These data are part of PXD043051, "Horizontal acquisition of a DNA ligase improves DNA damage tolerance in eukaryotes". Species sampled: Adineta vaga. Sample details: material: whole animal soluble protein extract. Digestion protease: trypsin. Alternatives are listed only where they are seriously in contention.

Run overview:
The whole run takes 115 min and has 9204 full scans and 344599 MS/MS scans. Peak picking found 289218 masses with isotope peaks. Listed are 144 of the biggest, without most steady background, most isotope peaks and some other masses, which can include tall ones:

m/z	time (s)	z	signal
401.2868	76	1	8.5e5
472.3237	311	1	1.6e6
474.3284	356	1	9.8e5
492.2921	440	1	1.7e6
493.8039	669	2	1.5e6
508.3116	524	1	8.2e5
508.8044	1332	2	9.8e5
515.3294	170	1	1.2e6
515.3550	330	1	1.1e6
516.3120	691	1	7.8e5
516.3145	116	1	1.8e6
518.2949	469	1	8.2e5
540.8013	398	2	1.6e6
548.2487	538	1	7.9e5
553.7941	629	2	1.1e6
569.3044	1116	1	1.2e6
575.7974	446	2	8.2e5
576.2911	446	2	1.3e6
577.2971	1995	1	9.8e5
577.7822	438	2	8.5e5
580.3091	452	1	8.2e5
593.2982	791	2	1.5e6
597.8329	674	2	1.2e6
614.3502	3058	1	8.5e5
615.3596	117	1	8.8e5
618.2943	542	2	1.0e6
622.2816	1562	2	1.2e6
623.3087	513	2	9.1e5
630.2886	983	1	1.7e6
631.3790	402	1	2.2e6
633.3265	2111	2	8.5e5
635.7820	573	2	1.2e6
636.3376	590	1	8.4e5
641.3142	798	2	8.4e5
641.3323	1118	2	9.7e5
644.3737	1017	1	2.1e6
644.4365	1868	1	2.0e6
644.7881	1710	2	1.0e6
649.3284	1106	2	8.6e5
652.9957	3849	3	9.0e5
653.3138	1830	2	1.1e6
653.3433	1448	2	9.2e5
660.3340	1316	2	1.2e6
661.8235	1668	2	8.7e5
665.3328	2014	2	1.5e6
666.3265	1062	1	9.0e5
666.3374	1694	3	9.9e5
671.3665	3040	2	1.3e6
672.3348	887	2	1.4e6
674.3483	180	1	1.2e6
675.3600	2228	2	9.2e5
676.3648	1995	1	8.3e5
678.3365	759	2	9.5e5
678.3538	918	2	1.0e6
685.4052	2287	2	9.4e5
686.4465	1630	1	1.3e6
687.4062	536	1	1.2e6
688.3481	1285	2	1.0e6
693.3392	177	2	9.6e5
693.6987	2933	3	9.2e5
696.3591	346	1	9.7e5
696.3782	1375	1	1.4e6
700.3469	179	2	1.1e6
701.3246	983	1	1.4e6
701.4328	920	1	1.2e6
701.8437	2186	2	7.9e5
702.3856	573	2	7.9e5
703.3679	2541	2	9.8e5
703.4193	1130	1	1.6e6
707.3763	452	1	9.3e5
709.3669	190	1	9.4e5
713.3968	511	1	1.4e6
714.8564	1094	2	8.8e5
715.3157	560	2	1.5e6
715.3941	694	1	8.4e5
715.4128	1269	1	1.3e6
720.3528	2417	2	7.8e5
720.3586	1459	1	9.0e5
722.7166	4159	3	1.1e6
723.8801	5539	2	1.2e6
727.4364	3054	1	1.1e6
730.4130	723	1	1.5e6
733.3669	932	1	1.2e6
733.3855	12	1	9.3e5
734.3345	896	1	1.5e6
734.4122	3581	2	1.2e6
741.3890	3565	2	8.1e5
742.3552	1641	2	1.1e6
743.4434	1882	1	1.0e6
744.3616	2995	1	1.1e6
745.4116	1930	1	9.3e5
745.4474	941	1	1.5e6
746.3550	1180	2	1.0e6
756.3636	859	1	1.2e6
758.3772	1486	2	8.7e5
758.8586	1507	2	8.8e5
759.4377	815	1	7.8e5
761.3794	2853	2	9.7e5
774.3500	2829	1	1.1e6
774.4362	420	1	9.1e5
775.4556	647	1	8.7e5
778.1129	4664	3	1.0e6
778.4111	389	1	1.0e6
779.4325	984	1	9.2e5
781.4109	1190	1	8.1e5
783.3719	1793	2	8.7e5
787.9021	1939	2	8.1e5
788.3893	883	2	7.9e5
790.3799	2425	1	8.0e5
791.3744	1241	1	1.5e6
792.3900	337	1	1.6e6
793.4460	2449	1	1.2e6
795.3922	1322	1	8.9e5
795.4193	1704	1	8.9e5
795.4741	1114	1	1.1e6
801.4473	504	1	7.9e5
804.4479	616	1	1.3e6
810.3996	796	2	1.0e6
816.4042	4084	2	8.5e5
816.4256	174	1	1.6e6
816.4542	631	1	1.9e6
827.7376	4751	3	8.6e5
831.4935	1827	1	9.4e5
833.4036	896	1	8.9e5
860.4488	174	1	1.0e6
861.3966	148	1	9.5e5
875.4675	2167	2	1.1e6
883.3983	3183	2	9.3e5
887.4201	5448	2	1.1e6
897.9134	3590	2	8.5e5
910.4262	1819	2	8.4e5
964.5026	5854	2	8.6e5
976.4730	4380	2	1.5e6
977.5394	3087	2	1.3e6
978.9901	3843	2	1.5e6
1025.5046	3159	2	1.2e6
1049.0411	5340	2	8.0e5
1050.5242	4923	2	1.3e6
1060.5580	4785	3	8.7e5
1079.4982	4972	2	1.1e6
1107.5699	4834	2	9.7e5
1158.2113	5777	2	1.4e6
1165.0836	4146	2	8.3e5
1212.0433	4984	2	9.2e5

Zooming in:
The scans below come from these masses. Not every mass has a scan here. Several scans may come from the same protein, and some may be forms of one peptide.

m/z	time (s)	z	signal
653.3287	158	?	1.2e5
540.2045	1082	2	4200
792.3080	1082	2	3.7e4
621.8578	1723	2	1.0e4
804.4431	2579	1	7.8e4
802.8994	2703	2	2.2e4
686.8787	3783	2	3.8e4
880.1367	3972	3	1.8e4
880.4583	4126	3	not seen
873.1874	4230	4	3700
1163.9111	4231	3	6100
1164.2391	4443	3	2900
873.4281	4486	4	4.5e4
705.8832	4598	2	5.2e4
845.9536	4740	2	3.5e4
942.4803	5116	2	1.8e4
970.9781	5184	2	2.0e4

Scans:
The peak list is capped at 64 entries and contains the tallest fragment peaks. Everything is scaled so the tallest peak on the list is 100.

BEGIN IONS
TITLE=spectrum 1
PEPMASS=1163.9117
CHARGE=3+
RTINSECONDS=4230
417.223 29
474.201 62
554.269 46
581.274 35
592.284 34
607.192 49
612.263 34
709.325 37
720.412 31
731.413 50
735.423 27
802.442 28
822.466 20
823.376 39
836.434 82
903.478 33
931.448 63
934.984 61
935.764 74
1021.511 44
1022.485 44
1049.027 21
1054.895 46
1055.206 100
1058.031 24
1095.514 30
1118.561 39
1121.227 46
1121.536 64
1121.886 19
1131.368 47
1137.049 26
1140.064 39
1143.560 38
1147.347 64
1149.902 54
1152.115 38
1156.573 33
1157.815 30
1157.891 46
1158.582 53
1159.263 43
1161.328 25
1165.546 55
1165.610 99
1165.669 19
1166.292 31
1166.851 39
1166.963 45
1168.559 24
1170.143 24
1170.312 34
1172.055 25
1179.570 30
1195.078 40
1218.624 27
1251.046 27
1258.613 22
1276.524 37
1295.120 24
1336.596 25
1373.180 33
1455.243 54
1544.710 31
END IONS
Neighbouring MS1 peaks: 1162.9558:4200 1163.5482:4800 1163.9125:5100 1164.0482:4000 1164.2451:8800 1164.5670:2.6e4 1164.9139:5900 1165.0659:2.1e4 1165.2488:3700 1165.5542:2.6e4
Interpretation: AGSDIHQNGWLGQSAVHTAIATGDQATADTLLNR - strong
Assignments:
m/z 934.984: y(18)++
m/z 1455.243: y(28)++
m/z 731.413: y(6)
m/z 1121.227: y(32)+++
m/z 1157.891: precursor-H2O+++
m/z 1022.485: b(20)++
m/z 823.376: b(8)
m/z 1118.561: y(22)-H2O++
m/z 709.325: b(7)
m/z 581.274: b(6)
m/z 903.478: y(8)
m/z 1544.710: b(31)++
m/z 1179.570: b(11)
m/z 802.442: y(7)
m/z 1137.049: b(23)++
m/z 1058.031: b(21)++
m/z 1258.613: b(25)++
m/z 1049.027: b(21)-H2O++

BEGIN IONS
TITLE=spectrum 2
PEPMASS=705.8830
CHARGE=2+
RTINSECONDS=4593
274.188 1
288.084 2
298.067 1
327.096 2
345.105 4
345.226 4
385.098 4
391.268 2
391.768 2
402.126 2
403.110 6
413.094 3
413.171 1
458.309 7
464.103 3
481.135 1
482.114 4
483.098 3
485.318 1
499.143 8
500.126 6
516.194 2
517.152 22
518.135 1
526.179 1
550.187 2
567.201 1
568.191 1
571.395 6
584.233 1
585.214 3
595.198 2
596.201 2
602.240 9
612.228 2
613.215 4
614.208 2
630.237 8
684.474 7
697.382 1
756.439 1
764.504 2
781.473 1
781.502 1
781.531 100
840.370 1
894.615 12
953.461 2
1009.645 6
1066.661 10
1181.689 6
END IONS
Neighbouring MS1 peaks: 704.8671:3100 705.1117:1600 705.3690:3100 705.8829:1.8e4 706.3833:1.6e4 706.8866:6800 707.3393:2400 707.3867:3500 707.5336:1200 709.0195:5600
Interpretation: NDDGDIPLILAVR - very strong
Assignments:
m/z 781.531: y(7)
m/z 517.152: b(5)
m/z 894.615: y(8)
m/z 1066.661: y(10)
m/z 602.240: a(6)
m/z 630.237: b(6)
m/z 499.143: b(5)-H2O
m/z 684.474: y(6)
m/z 458.309: y(4)
m/z 1181.689: y(11)
m/z 500.126: b(5)-NH3
m/z 571.395: y(5)
m/z 403.110: int(DDGD)
m/z 1009.645: y(9)
m/z 345.226: y(3)
m/z 385.098: b(4)-NH3
m/z 613.215: b(6)-NH3
m/z 345.105: b(3)
m/z 288.084: int(DDG)
m/z 402.126: b(4)
m/z 764.504: y(7)-NH3
m/z 391.268: y(7)++
m/z 612.228: b(6)-H2O
m/z 327.096: b(3)-H2O
m/z 953.461: b(9)
m/z 840.370: b(8)
m/z 274.188: y(2)

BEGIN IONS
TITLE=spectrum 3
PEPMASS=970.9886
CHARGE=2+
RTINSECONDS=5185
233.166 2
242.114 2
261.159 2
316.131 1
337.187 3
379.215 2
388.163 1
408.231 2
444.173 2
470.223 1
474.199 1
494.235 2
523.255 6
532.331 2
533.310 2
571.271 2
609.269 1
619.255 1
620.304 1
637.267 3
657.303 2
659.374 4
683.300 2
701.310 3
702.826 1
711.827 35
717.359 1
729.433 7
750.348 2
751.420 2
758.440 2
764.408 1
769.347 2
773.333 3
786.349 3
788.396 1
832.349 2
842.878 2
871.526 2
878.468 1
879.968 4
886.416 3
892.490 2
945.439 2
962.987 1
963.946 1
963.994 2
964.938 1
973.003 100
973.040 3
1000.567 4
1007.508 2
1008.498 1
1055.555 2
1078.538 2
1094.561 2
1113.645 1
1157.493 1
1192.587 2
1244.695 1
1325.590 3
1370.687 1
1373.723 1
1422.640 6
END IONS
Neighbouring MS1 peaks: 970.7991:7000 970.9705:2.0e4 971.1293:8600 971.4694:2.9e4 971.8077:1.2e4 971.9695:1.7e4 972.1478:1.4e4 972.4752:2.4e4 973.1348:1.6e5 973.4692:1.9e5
Interpretation: [+57.0215]-PSIDTSDIYYPVSWIK - weak
Assignments:
m/z 729.433: y(6)
m/z 773.333: b(7)
m/z 337.187: b(3)-H2O
m/z 886.416: b(8)
m/z 892.490: y(7)
m/z 571.271: b(5)
m/z 533.310: y(4)
m/z 242.114: b(2)
m/z 1055.555: y(8)
m/z 470.223: b(4)
m/z 1370.687: y(11)

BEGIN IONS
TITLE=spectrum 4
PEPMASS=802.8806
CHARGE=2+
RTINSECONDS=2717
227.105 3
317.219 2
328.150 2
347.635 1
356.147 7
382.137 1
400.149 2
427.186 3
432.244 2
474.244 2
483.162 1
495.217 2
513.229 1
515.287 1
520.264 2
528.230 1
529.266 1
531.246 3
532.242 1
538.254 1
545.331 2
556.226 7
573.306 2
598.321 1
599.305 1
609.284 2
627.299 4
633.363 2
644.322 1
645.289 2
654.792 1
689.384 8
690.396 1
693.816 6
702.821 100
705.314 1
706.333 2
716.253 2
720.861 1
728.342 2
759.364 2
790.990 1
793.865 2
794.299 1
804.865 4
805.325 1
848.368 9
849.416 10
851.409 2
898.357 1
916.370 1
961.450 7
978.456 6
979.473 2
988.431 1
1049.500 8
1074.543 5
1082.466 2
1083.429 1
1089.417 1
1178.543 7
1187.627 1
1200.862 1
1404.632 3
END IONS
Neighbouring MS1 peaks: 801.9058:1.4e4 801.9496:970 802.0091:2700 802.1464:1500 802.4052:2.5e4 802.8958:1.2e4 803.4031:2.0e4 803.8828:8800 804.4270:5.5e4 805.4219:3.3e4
Interpretation: SLPEEAEC[+57.0215]GSIDGIK - very strong
Assignments:
m/z 702.821: y(13)++
m/z 849.416: y(8)
m/z 1049.500: y(10)
m/z 689.384: y(7)
m/z 1178.543: y(11)
m/z 556.226: int(PEEAE)
m/z 356.147: int(PEE)
m/z 693.816: y(13)-H2O++
m/z 978.456: y(9)
m/z 627.299: b(6)
m/z 1404.632: y(13)
m/z 227.105: int(PE)
m/z 427.186: int(PEEA)
m/z 759.364: y(14)++
m/z 545.331: y(5)
m/z 432.244: y(4)
m/z 716.253: int(PEEAEC[+57.0215])
m/z 317.219: y(3)
m/z 609.284: b(6)-H2O
m/z 645.289: y(12)-H2O++
m/z 793.865: precursor-H2O++
m/z 538.254: b(5)-H2O
m/z 898.357: b(8)-H2O
m/z 916.370: b(8)
m/z 599.305: a(6)

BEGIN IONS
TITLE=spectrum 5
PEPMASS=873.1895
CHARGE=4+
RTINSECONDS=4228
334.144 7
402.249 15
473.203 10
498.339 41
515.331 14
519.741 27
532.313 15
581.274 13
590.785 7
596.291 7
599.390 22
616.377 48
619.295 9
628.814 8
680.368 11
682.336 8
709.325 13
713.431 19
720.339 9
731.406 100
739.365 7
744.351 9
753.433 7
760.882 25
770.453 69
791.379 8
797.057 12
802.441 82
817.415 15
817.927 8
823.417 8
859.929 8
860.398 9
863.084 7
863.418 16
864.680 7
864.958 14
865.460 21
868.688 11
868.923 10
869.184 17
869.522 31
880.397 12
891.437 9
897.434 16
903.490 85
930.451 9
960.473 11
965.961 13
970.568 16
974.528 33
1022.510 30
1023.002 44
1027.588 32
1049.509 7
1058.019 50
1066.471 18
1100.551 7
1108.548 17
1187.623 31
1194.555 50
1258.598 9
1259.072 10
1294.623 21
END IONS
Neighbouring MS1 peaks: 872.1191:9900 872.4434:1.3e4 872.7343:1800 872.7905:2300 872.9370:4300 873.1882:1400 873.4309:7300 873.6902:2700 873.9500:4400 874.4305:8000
Same neutral mass as scan 1, at another charge and at about the same time. The peaks in common include scan 1's b(6), b(7), b(21)++, b(25)++, y(6), y(7) and y(8).
Interpretation: AGSDIHQNGWLGQSAVHTAIATGDQATADTLLNR - very strong
Assignments:
m/z 731.406: y(6)
m/z 903.490: y(8)
m/z 802.441: y(7)
m/z 1058.019: b(21)++
m/z 1194.555: b(24)++
m/z 616.377: y(5)
m/z 974.528: y(9)
m/z 1022.510: b(20)++
m/z 1066.471: b(10)
m/z 1108.548: b(22)++
m/z 863.418: b(26)+++ isotope
m/z 402.249: y(3)
m/z 515.331: y(4)
m/z 965.961: b(19)++
m/z 581.274: b(6)
m/z 709.325: b(7)
m/z 880.397: b(9)
m/z 680.368: y(20)+++
m/z 868.688: precursor-H2O++++
m/z 868.923: precursor-NH3++++
m/z 1258.598: b(25)++
m/z 930.451: b(18)++
m/z 628.814: y(12)-H2O++
m/z 863.084: b(26)+++
m/z 739.365: b(22)+++
m/z 1049.509: b(21)-NH3++

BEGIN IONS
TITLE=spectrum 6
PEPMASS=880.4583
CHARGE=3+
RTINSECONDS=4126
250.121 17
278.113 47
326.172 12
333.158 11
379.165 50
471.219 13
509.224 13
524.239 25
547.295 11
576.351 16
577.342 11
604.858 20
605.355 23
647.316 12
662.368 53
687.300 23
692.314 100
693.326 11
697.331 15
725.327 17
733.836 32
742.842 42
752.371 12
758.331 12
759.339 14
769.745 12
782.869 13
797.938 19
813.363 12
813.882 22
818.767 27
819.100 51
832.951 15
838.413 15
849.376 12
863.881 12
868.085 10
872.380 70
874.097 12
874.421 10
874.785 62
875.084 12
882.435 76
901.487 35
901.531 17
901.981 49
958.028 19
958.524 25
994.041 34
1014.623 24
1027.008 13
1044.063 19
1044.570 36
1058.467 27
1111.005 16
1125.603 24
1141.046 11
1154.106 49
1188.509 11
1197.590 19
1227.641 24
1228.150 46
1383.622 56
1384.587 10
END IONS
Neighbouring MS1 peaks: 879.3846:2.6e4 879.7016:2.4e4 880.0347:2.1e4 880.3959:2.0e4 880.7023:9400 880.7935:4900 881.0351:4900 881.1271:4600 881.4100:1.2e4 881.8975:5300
Interpretation: GQFGYTALHAAAQN[+0.9840]GHLDVVQTLVK - strong
Assignments:
m/z 874.785: precursor-NH3+++
m/z 662.368: y(12)++
m/z 819.100: y(23)+++ isotope
m/z 1154.106: y(22)++
m/z 901.981: y(17)++ isotope
m/z 1228.150: y(23)++ isotope
m/z 1044.570: y(20)++ isotope
m/z 901.487: y(17)++
m/z 818.767: y(23)+++
m/z 958.524: y(18)++ isotope
m/z 1014.623: y(9)
m/z 1227.641: y(23)++
m/z 1125.603: y(21)++
m/z 605.355: y(11)++ isotope
m/z 604.858: y(11)++
m/z 1197.590: b(23)++
m/z 958.028: y(18)++
m/z 1044.063: y(20)++
m/z 901.531: y(8)
m/z 725.327: b(7)
m/z 576.351: y(10)++
m/z 832.951: y(16)++
m/z 838.413: b(8)
m/z 697.331: a(7)
m/z 813.363: b(16)++
m/z 769.745: y(22)+++
m/z 1141.046: b(22)++
m/z 333.158: b(3)

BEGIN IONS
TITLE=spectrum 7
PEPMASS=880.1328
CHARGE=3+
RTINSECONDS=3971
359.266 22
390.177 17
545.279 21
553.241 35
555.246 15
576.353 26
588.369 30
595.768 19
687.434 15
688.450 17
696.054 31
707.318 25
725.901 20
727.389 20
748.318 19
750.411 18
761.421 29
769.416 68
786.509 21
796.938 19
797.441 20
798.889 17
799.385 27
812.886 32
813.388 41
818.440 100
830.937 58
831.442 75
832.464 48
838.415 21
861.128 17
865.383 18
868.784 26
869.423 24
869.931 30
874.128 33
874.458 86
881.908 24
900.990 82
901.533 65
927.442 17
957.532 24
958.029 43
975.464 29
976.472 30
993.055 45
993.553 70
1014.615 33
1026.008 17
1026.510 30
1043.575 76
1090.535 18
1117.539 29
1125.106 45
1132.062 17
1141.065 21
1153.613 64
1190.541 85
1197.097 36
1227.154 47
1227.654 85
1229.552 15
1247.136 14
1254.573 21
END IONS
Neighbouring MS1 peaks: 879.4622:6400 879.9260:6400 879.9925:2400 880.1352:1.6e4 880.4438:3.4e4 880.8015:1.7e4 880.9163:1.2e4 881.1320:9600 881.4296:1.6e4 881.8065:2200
Compared with scan 6, the neutral mass is about 0.98 Da lighter. Shared peaks include that scan's b(8), y(8), y(9) and y(10)++. Shifted by that mass, divided by the ion's charge: that scan's b(16)++ to 812.886, b(23)++ to 1197.097, y(16)++ to 832.464, y(17)++ to 900.990, y(18)++ to 957.532.
Interpretation: GQFGYTALHAAAQNGHLDVVQTLVK - very strong
Assignments:
m/z 818.440: y(23)+++
m/z 874.458: precursor-NH3+++
m/z 1227.654: y(23)++ isotope
m/z 900.990: y(17)++
m/z 1043.575: y(20)++
m/z 993.553: y(19)++ isotope
m/z 769.416: y(22)+++
m/z 901.533: y(8)
m/z 1153.613: y(22)++
m/z 832.464: y(16)++
m/z 1227.154: y(23)++
m/z 993.055: y(19)++
m/z 1125.106: y(21)++
m/z 958.029: y(18)++ isotope
m/z 813.388: b(16)++ isotope
m/z 1197.097: b(23)++
m/z 553.241: b(5)
m/z 1014.615: y(9)
m/z 874.128: precursor-H2O+++
m/z 812.886: b(16)++
m/z 976.472: b(19)++
m/z 588.369: y(5)
m/z 1026.510: b(20)++ isotope
m/z 869.931: b(17)++ isotope
m/z 761.421: y(14)++
m/z 975.464: b(9)
m/z 1117.539: b(11)
m/z 576.353: y(10)++
m/z 707.318: b(7)-H2O
m/z 869.423: b(17)++
m/z 957.532: y(18)++
m/z 359.266: y(3)
m/z 838.415: b(8)
m/z 786.509: y(7)
m/z 725.901: y(13)++
m/z 797.441: y(15)++ isotope
m/z 796.938: y(15)++
m/z 390.177: b(4)
m/z 1132.062: b(22)-NH3++
m/z 1026.008: b(20)++
m/z 861.128: y(24)+++
m/z 687.434: y(6)

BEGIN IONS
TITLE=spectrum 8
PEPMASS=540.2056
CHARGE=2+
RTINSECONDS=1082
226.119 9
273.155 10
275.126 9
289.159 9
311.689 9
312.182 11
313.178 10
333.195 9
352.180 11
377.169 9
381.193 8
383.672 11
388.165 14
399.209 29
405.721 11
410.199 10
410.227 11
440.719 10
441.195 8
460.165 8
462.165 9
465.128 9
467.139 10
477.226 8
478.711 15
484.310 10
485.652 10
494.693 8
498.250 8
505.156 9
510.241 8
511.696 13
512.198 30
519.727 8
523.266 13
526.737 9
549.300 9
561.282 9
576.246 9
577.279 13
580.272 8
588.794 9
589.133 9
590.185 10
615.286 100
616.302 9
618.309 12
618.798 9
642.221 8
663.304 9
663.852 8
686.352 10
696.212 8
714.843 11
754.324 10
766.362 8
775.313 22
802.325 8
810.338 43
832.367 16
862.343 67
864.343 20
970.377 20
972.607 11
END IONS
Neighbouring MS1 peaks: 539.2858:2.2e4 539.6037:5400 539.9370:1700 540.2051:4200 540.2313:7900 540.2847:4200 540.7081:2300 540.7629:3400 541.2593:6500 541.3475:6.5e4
Interpretation: GC[+57.0215]SC[+57.0215]SESHR - very strong
Assignments:
m/z 615.286: y(5)
m/z 862.343: y(7)
m/z 399.209: y(3)
m/z 775.313: y(6)
m/z 388.165: y(6)++
m/z 511.696: y(8)++
m/z 312.182: y(2)
m/z 465.128: b(4)
m/z 381.193: y(3)-H2O
m/z 510.241: y(4)-H2O

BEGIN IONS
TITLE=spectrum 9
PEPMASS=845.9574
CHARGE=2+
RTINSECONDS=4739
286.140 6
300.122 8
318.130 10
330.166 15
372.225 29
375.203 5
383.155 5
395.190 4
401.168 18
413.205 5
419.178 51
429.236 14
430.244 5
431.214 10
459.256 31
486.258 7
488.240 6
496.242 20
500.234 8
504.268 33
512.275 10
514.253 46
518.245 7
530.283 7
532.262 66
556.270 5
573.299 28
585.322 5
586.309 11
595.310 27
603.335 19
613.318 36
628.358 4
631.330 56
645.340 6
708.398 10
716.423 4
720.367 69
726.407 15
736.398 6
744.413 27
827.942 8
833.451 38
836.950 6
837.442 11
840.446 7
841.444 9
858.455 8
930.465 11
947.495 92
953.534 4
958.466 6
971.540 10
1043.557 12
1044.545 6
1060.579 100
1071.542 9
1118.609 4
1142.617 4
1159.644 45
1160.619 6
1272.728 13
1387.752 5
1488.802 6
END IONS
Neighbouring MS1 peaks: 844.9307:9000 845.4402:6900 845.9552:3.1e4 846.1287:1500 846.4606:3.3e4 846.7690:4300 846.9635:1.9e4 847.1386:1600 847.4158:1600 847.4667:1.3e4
Interpretation: TTTDLVLNLFNSPQK - very strong
Assignments:
m/z 1060.579: y(9)
m/z 947.495: y(8)
m/z 720.367: y(6)
m/z 532.262: b(5)
m/z 631.330: b(6)
m/z 419.178: b(4)
m/z 514.253: b(5)-H2O
m/z 1159.644: y(10)
m/z 833.451: y(7)
m/z 613.318: b(6)-H2O
m/z 504.268: a(5)
m/z 459.256: y(4)
m/z 372.225: y(3)
m/z 573.299: y(5)
m/z 744.413: b(7)
m/z 603.335: a(6)
m/z 401.168: b(4)-H2O
m/z 330.166: int(TDL)
m/z 726.407: b(7)-H2O
m/z 429.236: int(TDLV)
m/z 1272.728: y(11)
m/z 1043.557: y(9)-NH3
m/z 837.442: precursor-NH3++
m/z 930.465: y(8)-NH3
m/z 318.130: int(TTD)
m/z 971.540: b(9)
m/z 431.214: int(TTDL)
m/z 858.455: b(8)
m/z 300.122: int(TTD-H2O)
m/z 840.446: b(8)-H2O
m/z 836.950: precursor-H2O++
m/z 1488.802: y(13)
m/z 736.398: y(13)-NH3++
m/z 286.140: b(3)-H2O
m/z 375.203: int(NLF)
m/z 556.270: y(5)-NH3
m/z 1387.752: y(12)
m/z 1142.617: y(10)-NH3
m/z 1118.609: b(10)
m/z 628.358: y(11)-NH3++
m/z 953.534: b(9)-H2O
m/z 716.423: a(7)

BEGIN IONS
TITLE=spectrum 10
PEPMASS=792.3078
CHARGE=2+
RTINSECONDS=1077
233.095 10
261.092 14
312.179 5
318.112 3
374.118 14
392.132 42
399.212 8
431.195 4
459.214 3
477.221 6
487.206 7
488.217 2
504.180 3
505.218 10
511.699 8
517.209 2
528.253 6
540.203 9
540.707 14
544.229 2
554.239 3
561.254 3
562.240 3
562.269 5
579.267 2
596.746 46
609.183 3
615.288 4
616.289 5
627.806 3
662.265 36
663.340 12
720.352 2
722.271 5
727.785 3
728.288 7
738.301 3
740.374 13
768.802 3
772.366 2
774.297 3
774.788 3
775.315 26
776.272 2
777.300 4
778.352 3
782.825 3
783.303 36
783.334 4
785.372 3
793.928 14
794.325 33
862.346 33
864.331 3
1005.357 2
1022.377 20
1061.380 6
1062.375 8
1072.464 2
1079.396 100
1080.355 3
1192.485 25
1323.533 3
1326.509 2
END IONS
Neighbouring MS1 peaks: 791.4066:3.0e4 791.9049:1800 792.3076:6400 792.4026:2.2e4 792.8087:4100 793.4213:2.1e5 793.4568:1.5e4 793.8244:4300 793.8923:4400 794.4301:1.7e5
Relative to scan 8, this peptide measures about 504.20 Da heavier. The two peak together, so the shorter may have broken off the longer in the ion source. Recurring here: that scan's y(2), y(3), y(5), y(6), y(7) and y(8)++.
Interpretation: EMMIGC[+57.0215]SC[+57.0215]SESHR - very strong
Assignments:
m/z 1079.396: y(9)
m/z 596.746: y(10)++
m/z 392.132: b(3)
m/z 783.303: precursor-H2O++
m/z 662.265: y(11)++
m/z 862.346: y(7)
m/z 775.315: y(6)
m/z 1192.485: y(10)
m/z 1022.377: y(8)
m/z 261.092: b(2)
m/z 374.118: b(3)-H2O
m/z 233.095: a(2)
m/z 505.218: b(4)
m/z 540.203: y(9)++
m/z 1062.375: y(9)-NH3
m/z 399.212: y(3)
m/z 511.699: y(8)++
m/z 487.206: b(4)-H2O
m/z 528.253: y(4)
m/z 1061.380: y(9)-H2O
m/z 477.221: a(4)
m/z 722.271: b(6)
m/z 312.179: y(2)
m/z 615.288: y(5)
m/z 1323.533: y(11)
m/z 562.240: b(5)
m/z 727.785: y(12)++
m/z 544.229: b(5)-H2O
m/z 1005.357: y(8)-NH3

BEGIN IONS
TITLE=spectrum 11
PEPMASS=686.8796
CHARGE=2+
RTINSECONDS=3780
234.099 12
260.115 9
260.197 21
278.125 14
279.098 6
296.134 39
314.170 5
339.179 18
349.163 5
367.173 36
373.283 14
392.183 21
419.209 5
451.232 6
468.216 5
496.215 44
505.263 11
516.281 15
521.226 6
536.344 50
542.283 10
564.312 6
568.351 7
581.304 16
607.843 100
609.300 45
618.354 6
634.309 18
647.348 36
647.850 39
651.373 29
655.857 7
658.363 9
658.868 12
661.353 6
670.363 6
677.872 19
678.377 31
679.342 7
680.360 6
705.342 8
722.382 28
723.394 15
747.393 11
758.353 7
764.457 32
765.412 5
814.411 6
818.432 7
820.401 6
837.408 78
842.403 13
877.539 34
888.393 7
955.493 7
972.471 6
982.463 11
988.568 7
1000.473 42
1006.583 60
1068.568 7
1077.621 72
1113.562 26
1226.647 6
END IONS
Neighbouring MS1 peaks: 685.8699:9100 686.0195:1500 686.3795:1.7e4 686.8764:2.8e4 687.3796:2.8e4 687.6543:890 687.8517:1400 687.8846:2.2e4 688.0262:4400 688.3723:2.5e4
Interpretation: GTHAEIIDYLLK - very strong
Assignments:
m/z 607.843: y(10)++
m/z 837.408: b(8)
m/z 1077.621: y(9)
m/z 1006.583: y(8)
m/z 536.344: y(4)
m/z 609.300: b(6)
m/z 496.215: b(5)
m/z 1000.473: b(9)
m/z 296.134: b(3)
m/z 367.173: b(4)
m/z 877.539: y(7)
m/z 764.457: y(6)
m/z 678.377: precursor-H2O++ isotope
m/z 651.373: y(5)
m/z 722.382: b(7)
m/z 1113.562: b(10)
m/z 392.183: int(IDY)
m/z 260.197: y(2)
m/z 677.872: precursor-H2O++
m/z 339.179: a(4)
m/z 581.304: a(6)
m/z 278.125: b(3)-H2O
m/z 373.283: y(3)
m/z 658.868: y(11)++ isotope
m/z 505.263: int(IIDY)
m/z 982.463: b(9)-H2O
m/z 658.363: y(11)++
m/z 988.568: y(8)-H2O
m/z 1226.647: b(11)
m/z 451.232: int(HAEI)
m/z 279.098: int(DY)
m/z 349.163: b(4)-H2O
m/z 419.209: b(8)++
m/z 314.170: int(AEI)

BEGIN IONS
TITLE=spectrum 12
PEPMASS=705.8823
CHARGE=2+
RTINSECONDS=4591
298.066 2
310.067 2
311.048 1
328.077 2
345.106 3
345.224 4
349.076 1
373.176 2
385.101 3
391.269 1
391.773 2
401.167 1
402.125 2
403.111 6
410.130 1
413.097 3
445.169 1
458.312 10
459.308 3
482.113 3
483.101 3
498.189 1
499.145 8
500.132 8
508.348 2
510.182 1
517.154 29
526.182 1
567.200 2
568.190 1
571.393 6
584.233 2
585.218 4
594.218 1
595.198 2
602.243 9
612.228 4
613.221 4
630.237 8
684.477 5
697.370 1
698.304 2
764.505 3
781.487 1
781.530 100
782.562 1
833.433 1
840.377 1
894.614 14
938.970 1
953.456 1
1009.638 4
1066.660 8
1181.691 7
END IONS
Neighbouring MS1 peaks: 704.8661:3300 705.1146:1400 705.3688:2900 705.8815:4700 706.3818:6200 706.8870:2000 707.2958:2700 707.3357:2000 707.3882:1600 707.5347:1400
The same precursor as scan 2 and at about the same time. Recurring here: that scan's y(5), y(6), y(7), y(7)++, y(8), y(9), y(10) and y(11).
Interpretation: NDDGDIPLILAVR - very strong
Assignments:
m/z 781.530: y(7)
m/z 517.154: b(5)
m/z 894.614: y(8)
m/z 458.312: y(4)
m/z 602.243: a(6)
m/z 500.132: b(5)-NH3
m/z 1066.660: y(10)
m/z 499.145: b(5)-H2O
m/z 630.237: b(6)
m/z 1181.691: y(11)
m/z 403.111: int(DDGD)
m/z 571.393: y(5)
m/z 684.477: y(6)
m/z 345.224: y(3)
m/z 1009.638: y(9)
m/z 612.228: b(6)-H2O
m/z 385.101: b(4)-NH3
m/z 345.106: b(3)
m/z 764.505: y(7)-NH3
m/z 328.077: b(3)-NH3
m/z 402.125: b(4)
m/z 508.348: int(PLILA)
m/z 391.269: y(7)++
m/z 697.370: precursor-NH3++
m/z 840.377: b(8)
m/z 401.167: int(DGDI)
m/z 953.456: b(9)

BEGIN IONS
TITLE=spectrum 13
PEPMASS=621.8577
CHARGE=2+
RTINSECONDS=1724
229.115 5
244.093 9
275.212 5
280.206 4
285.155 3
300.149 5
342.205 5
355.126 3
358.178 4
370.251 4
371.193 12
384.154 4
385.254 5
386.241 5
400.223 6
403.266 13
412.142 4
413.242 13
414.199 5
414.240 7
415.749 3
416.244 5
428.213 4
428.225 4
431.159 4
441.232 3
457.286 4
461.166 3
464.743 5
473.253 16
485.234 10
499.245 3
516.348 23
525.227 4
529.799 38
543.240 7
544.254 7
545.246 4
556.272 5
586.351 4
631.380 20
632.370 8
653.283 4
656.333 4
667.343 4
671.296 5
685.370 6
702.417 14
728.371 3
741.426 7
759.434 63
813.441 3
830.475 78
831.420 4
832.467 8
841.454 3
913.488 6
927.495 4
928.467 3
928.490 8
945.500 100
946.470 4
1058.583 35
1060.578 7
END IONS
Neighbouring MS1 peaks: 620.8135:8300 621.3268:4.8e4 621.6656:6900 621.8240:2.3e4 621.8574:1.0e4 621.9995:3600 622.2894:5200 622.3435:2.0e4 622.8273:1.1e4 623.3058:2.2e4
Interpretation: ALIDAGADIQKK - very strong
Assignments:
m/z 945.500: y(9)
m/z 830.475: y(8)
m/z 759.434: y(7)
m/z 529.799: y(10)++
m/z 1058.583: y(10)
m/z 516.348: y(4)
m/z 631.380: y(5)
m/z 473.253: y(9)++
m/z 702.417: y(6)
m/z 413.242: b(4)
m/z 403.266: y(3)
m/z 244.093: int(DAG)
m/z 741.426: y(7)-H2O
m/z 464.743: y(9)-NH3++
m/z 342.205: int(LID)
m/z 385.254: y(3)-H2O
m/z 275.212: y(2)
m/z 386.241: y(3)-NH3
m/z 428.213: int(ADIQ)
m/z 280.206: b(3)-H2O
m/z 927.495: y(9)-H2O
m/z 928.467: y(9)-NH3
m/z 813.441: y(8)-NH3

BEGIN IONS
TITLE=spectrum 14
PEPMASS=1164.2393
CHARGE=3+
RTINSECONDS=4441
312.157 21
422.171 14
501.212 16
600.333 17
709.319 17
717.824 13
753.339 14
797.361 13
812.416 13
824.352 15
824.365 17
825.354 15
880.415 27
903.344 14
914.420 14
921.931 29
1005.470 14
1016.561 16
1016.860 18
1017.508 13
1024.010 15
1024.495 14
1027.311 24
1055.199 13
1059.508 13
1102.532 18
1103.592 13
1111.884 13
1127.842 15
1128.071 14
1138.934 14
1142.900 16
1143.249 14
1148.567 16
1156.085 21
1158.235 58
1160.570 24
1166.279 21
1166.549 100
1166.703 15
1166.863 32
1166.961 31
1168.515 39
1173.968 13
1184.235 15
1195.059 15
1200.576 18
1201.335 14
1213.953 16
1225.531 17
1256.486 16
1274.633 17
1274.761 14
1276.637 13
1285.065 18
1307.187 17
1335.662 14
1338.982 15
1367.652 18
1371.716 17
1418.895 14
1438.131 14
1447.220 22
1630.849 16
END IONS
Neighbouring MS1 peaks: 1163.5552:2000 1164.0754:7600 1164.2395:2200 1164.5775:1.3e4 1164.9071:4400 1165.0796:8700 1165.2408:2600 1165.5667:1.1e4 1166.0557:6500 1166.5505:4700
Interpretation: AGSDIHQN[+0.9840]GWLGQSAVHTAIATGDQATADTLLNR - weak
Assignments:
m/z 1158.235: precursor-H2O+++
m/z 921.931: b(18)-H2O++
m/z 880.415: b(17)++
m/z 1447.220: y(28)-NH3++
m/z 1156.085: y(23)++
m/z 1200.576: y(11)-NH3
m/z 709.319: b(7)
m/z 1274.633: y(12)
m/z 1630.849: y(16)
m/z 825.354: b(8) isotope
m/z 824.352: b(8)
m/z 1195.059: b(24)++
m/z 753.339: b(15)-H2O++
m/z 717.824: b(14)-H2O++

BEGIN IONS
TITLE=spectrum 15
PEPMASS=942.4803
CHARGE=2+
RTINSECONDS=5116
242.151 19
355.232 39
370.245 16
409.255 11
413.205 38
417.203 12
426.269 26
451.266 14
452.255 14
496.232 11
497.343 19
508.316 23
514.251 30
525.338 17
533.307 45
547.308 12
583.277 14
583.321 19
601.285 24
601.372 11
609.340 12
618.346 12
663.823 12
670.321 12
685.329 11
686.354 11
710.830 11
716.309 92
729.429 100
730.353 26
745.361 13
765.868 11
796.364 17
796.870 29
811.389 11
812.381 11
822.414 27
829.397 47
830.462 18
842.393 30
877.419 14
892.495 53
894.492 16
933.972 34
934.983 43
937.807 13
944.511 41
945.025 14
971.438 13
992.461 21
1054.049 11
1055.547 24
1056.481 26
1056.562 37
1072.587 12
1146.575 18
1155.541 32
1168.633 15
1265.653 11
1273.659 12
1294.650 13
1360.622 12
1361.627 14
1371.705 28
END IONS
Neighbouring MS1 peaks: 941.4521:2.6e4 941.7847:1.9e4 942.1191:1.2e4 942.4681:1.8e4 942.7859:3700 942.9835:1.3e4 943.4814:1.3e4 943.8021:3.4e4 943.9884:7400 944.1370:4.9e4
Interpretation: PSIDTSDIYYPVSWIK - moderate; or PSIDSTDIYYPVSWIK - very weak
Assignments (best match):
m/z 729.429: y(6)
m/z 716.309: b(7)
m/z 892.495: y(7)
m/z 829.397: b(8)
m/z 533.307: y(4)
m/z 413.205: b(4)
m/z 933.972: precursor-NH3++
m/z 1155.541: b(10)
m/z 514.251: b(5)
m/z 1055.547: y(8)
m/z 601.285: b(6)
m/z 992.461: b(9)
m/z 583.321: int(PVSWI)
m/z 1168.633: y(9)
m/z 583.277: b(6)-H2O
m/z 496.232: b(5)-H2O
m/z 1265.653: y(10)-H2O
m/z 811.389: b(8)-H2O

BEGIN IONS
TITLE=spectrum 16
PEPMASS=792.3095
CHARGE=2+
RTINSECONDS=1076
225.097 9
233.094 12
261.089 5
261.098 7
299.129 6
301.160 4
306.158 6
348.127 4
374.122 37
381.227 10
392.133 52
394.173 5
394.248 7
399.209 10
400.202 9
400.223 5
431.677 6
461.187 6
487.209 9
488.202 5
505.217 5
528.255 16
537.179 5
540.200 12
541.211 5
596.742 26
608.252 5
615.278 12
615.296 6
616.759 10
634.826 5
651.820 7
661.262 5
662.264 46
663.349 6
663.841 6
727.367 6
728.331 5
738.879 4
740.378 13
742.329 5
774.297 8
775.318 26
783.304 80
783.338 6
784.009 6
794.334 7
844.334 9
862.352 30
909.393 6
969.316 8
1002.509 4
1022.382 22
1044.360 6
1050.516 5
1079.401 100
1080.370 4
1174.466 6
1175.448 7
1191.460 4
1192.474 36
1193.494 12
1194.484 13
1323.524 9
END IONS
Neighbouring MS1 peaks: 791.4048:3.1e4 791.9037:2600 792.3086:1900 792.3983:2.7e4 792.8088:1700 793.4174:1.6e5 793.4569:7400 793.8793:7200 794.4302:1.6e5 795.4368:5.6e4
Same precursor as scan 10 and at about the same time. The peaks in common include that scan's y(7), y(8), y(9), y(9)++, y(10), y(10)++, y(11) and y(11)++.
Interpretation: EMMIGC[+57.0215]SC[+57.0215]SESHR - very strong
Assignments:
m/z 1079.401: y(9)
m/z 783.304: precursor-H2O++
m/z 392.133: b(3)
m/z 662.264: y(11)++
m/z 374.122: b(3)-H2O
m/z 1192.474: y(10)
m/z 862.352: y(7)
m/z 775.318: y(6)
m/z 596.742: y(10)++
m/z 1022.382: y(8)
m/z 528.255: y(4)
m/z 615.278: y(5)
m/z 233.094: a(2)
m/z 540.200: y(9)++
m/z 399.209: y(3)
m/z 1323.524: y(11)
m/z 844.334: y(7)-H2O
m/z 225.097: int(SH)
m/z 487.209: b(4)-H2O
m/z 969.316: b(8)
m/z 1175.448: y(10)-NH3
m/z 431.677: y(7)++
m/z 1174.466: y(10)-H2O
m/z 261.089: b(2)
m/z 505.217: b(4)

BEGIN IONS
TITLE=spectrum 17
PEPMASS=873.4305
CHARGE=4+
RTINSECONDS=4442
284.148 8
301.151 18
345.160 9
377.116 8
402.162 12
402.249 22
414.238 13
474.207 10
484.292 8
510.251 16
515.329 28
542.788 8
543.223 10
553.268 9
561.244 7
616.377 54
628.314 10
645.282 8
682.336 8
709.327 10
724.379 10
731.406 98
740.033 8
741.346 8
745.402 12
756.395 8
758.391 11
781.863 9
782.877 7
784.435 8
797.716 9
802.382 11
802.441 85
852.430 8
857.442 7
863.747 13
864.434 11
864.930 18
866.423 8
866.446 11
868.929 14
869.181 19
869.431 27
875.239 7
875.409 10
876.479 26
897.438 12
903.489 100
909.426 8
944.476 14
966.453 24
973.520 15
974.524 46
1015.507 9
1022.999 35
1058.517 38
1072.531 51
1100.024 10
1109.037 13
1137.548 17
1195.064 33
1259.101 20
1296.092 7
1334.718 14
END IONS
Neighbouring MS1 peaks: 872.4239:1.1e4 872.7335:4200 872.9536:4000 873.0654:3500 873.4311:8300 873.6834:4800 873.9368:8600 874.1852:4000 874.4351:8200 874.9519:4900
Relative to scan 5, this peptide measures about 0.96 Da heavier. Recurring here: that scan's b(7), y(3), y(4), y(5), y(6), y(7), y(8) and y(9). Moved by the same mass, divided by the ion's charge: that scan's b(19)++ to 966.453, b(20)++ to 1022.999, b(21)++ to 1058.517, b(22)++ to 1109.037, b(25)++ to 1259.101.
Interpretation: AGSDIHQN[+0.9840]GWLGQSAVHTAIATGDQATADTLLNR - moderate; or AGSDIHQNGWLGQ[+0.9840]SAVHTAIATGDQATADTLLNR - very weak
Assignments (best match):
m/z 903.489: y(8)
m/z 731.406: y(6)
m/z 802.441: y(7)
m/z 616.377: y(5)
m/z 974.524: y(9)
m/z 1058.517: b(21)++
m/z 1022.999: b(20)++
m/z 1195.064: b(24)++
m/z 515.329: y(4)
m/z 869.431: precursor-NH3++++ isotope
m/z 966.453: b(19)++
m/z 402.249: y(3)
m/z 1259.101: b(25)++
m/z 869.181: precursor-NH3++++
m/z 301.151: int(QAT)
m/z 1137.548: b(23)++
m/z 868.929: precursor-H2O++++
m/z 1109.037: b(22)++
m/z 402.162: int(TGDQ)
m/z 866.446: y(17)++
m/z 1100.024: b(22)-H2O++
m/z 709.327: b(7)
m/z 682.336: b(20)+++
m/z 784.435: y(7)-H2O
m/z 542.788: y(10)-H2O++
m/z 857.442: y(17)-H2O++

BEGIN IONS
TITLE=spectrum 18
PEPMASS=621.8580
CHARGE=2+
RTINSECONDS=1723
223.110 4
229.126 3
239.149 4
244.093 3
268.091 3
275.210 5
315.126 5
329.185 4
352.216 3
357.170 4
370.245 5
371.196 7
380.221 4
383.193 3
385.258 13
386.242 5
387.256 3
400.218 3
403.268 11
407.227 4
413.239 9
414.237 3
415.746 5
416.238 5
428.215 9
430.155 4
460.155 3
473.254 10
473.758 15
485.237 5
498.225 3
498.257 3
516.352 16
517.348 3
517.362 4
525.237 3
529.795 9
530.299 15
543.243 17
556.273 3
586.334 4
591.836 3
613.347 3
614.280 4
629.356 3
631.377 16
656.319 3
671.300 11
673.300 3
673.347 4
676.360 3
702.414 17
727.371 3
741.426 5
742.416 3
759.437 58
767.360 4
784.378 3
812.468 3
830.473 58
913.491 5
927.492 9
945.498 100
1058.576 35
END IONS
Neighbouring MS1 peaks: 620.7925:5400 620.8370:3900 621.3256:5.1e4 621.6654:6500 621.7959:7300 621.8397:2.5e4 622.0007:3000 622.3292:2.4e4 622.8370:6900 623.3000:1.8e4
The same precursor as scan 13 and at about the same time. Recurring here: scan 13's y(5), y(6), y(7), y(8), y(9), y(9)++, y(10) and y(10)++.
Interpretation: ALIDAGADIQKK - very strong
Assignments:
m/z 945.498: y(9)
m/z 830.473: y(8)
m/z 759.437: y(7)
m/z 1058.576: y(10)
m/z 702.414: y(6)
m/z 631.377: y(5)
m/z 516.352: y(4)
m/z 385.258: y(3)-H2O
m/z 403.268: y(3)
m/z 473.254: y(9)++
m/z 927.492: y(9)-H2O
m/z 529.795: y(10)++
m/z 413.239: b(4)
m/z 428.215: int(ADIQ)
m/z 275.210: y(2)
m/z 415.746: y(8)++
m/z 386.242: y(3)-NH3
m/z 370.245: int(IQK)
m/z 741.426: y(7)-H2O
m/z 380.221: y(7)++
m/z 407.227: y(8)-NH3++
m/z 586.334: y(11)++
m/z 727.371: b(8)
m/z 244.093: int(DAG)
m/z 742.416: y(7)-NH3
m/z 812.468: y(8)-H2O
m/z 613.347: precursor-NH3++

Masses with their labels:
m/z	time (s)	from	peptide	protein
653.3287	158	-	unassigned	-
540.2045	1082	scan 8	GC[+57.0215]SC[+57.0215]SESHR	Uncharacterized protein (A0A814HMU7)
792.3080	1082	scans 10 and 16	EMMIGC[+57.0215]SC[+57.0215]SESHR	Uncharacterized protein (A0A814HMU7)
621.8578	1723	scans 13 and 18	ALIDAGADIQKK	Uncharacterized protein (A0A814HMU7)
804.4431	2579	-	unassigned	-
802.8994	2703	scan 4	SLPEEAEC[+57.0215]GSIDGIK	a variant or close relative of Uncharacterized protein (A0A814HMU7)
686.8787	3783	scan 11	GTHAEIIDYLLK	Uncharacterized protein (A0A814HMU7)
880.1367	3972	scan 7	GQFGYTALHAAAQNGHLDVVQTLVK	Uncharacterized protein (A0A814HMU7)
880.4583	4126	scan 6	GQFGYTALHAAAQN[+0.9840]GHLDVVQTLVK	Uncharacterized protein (A0A814HMU7)
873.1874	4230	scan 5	AGSDIHQNGWLGQSAVHTAIATGDQATADTLLNR	Uncharacterized protein (A0A814HMU7)
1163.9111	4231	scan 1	AGSDIHQNGWLGQSAVHTAIATGDQATADTLLNR	Uncharacterized protein (A0A814HMU7)
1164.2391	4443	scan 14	AGSDIHQN[+0.9840]GWLGQSAVHTAIATGDQATADTLLNR (uncertain)	Uncharacterized protein (A0A814HMU7), if the peptide is right
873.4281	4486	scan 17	AGSDIHQN[+0.9840]GWLGQSAVHTAIATGDQATADTLLNR (uncertain)	Uncharacterized protein (A0A814HMU7), if the peptide is right
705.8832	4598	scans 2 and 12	NDDGDIPLILAVR	Uncharacterized protein (A0A814HMU7)
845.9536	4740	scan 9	TTTDLVLNLFNSPQK	Uncharacterized protein (A0A814HMU7)
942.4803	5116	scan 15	PSIDTSDIYYPVSWIK (uncertain)	Uncharacterized protein (A0A814HMU7), if the peptide is right
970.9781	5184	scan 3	[+57.0215]-PSIDTSDIYYPVSWIK (only a guess)	Uncharacterized protein (A0A814HMU7), if the peptide is right

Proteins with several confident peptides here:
- Scans 1, 2, 4, 5, 6, 7, 8, 9, 10, 11, 12, 13, 16 and 18: 9 peptides of Uncharacterized protein (EDS130_LOCUS15425, A0A814HMU7, Adineta ricciae) or of its close relatives. Scans 3, 14, 15 and 17 may belong here too.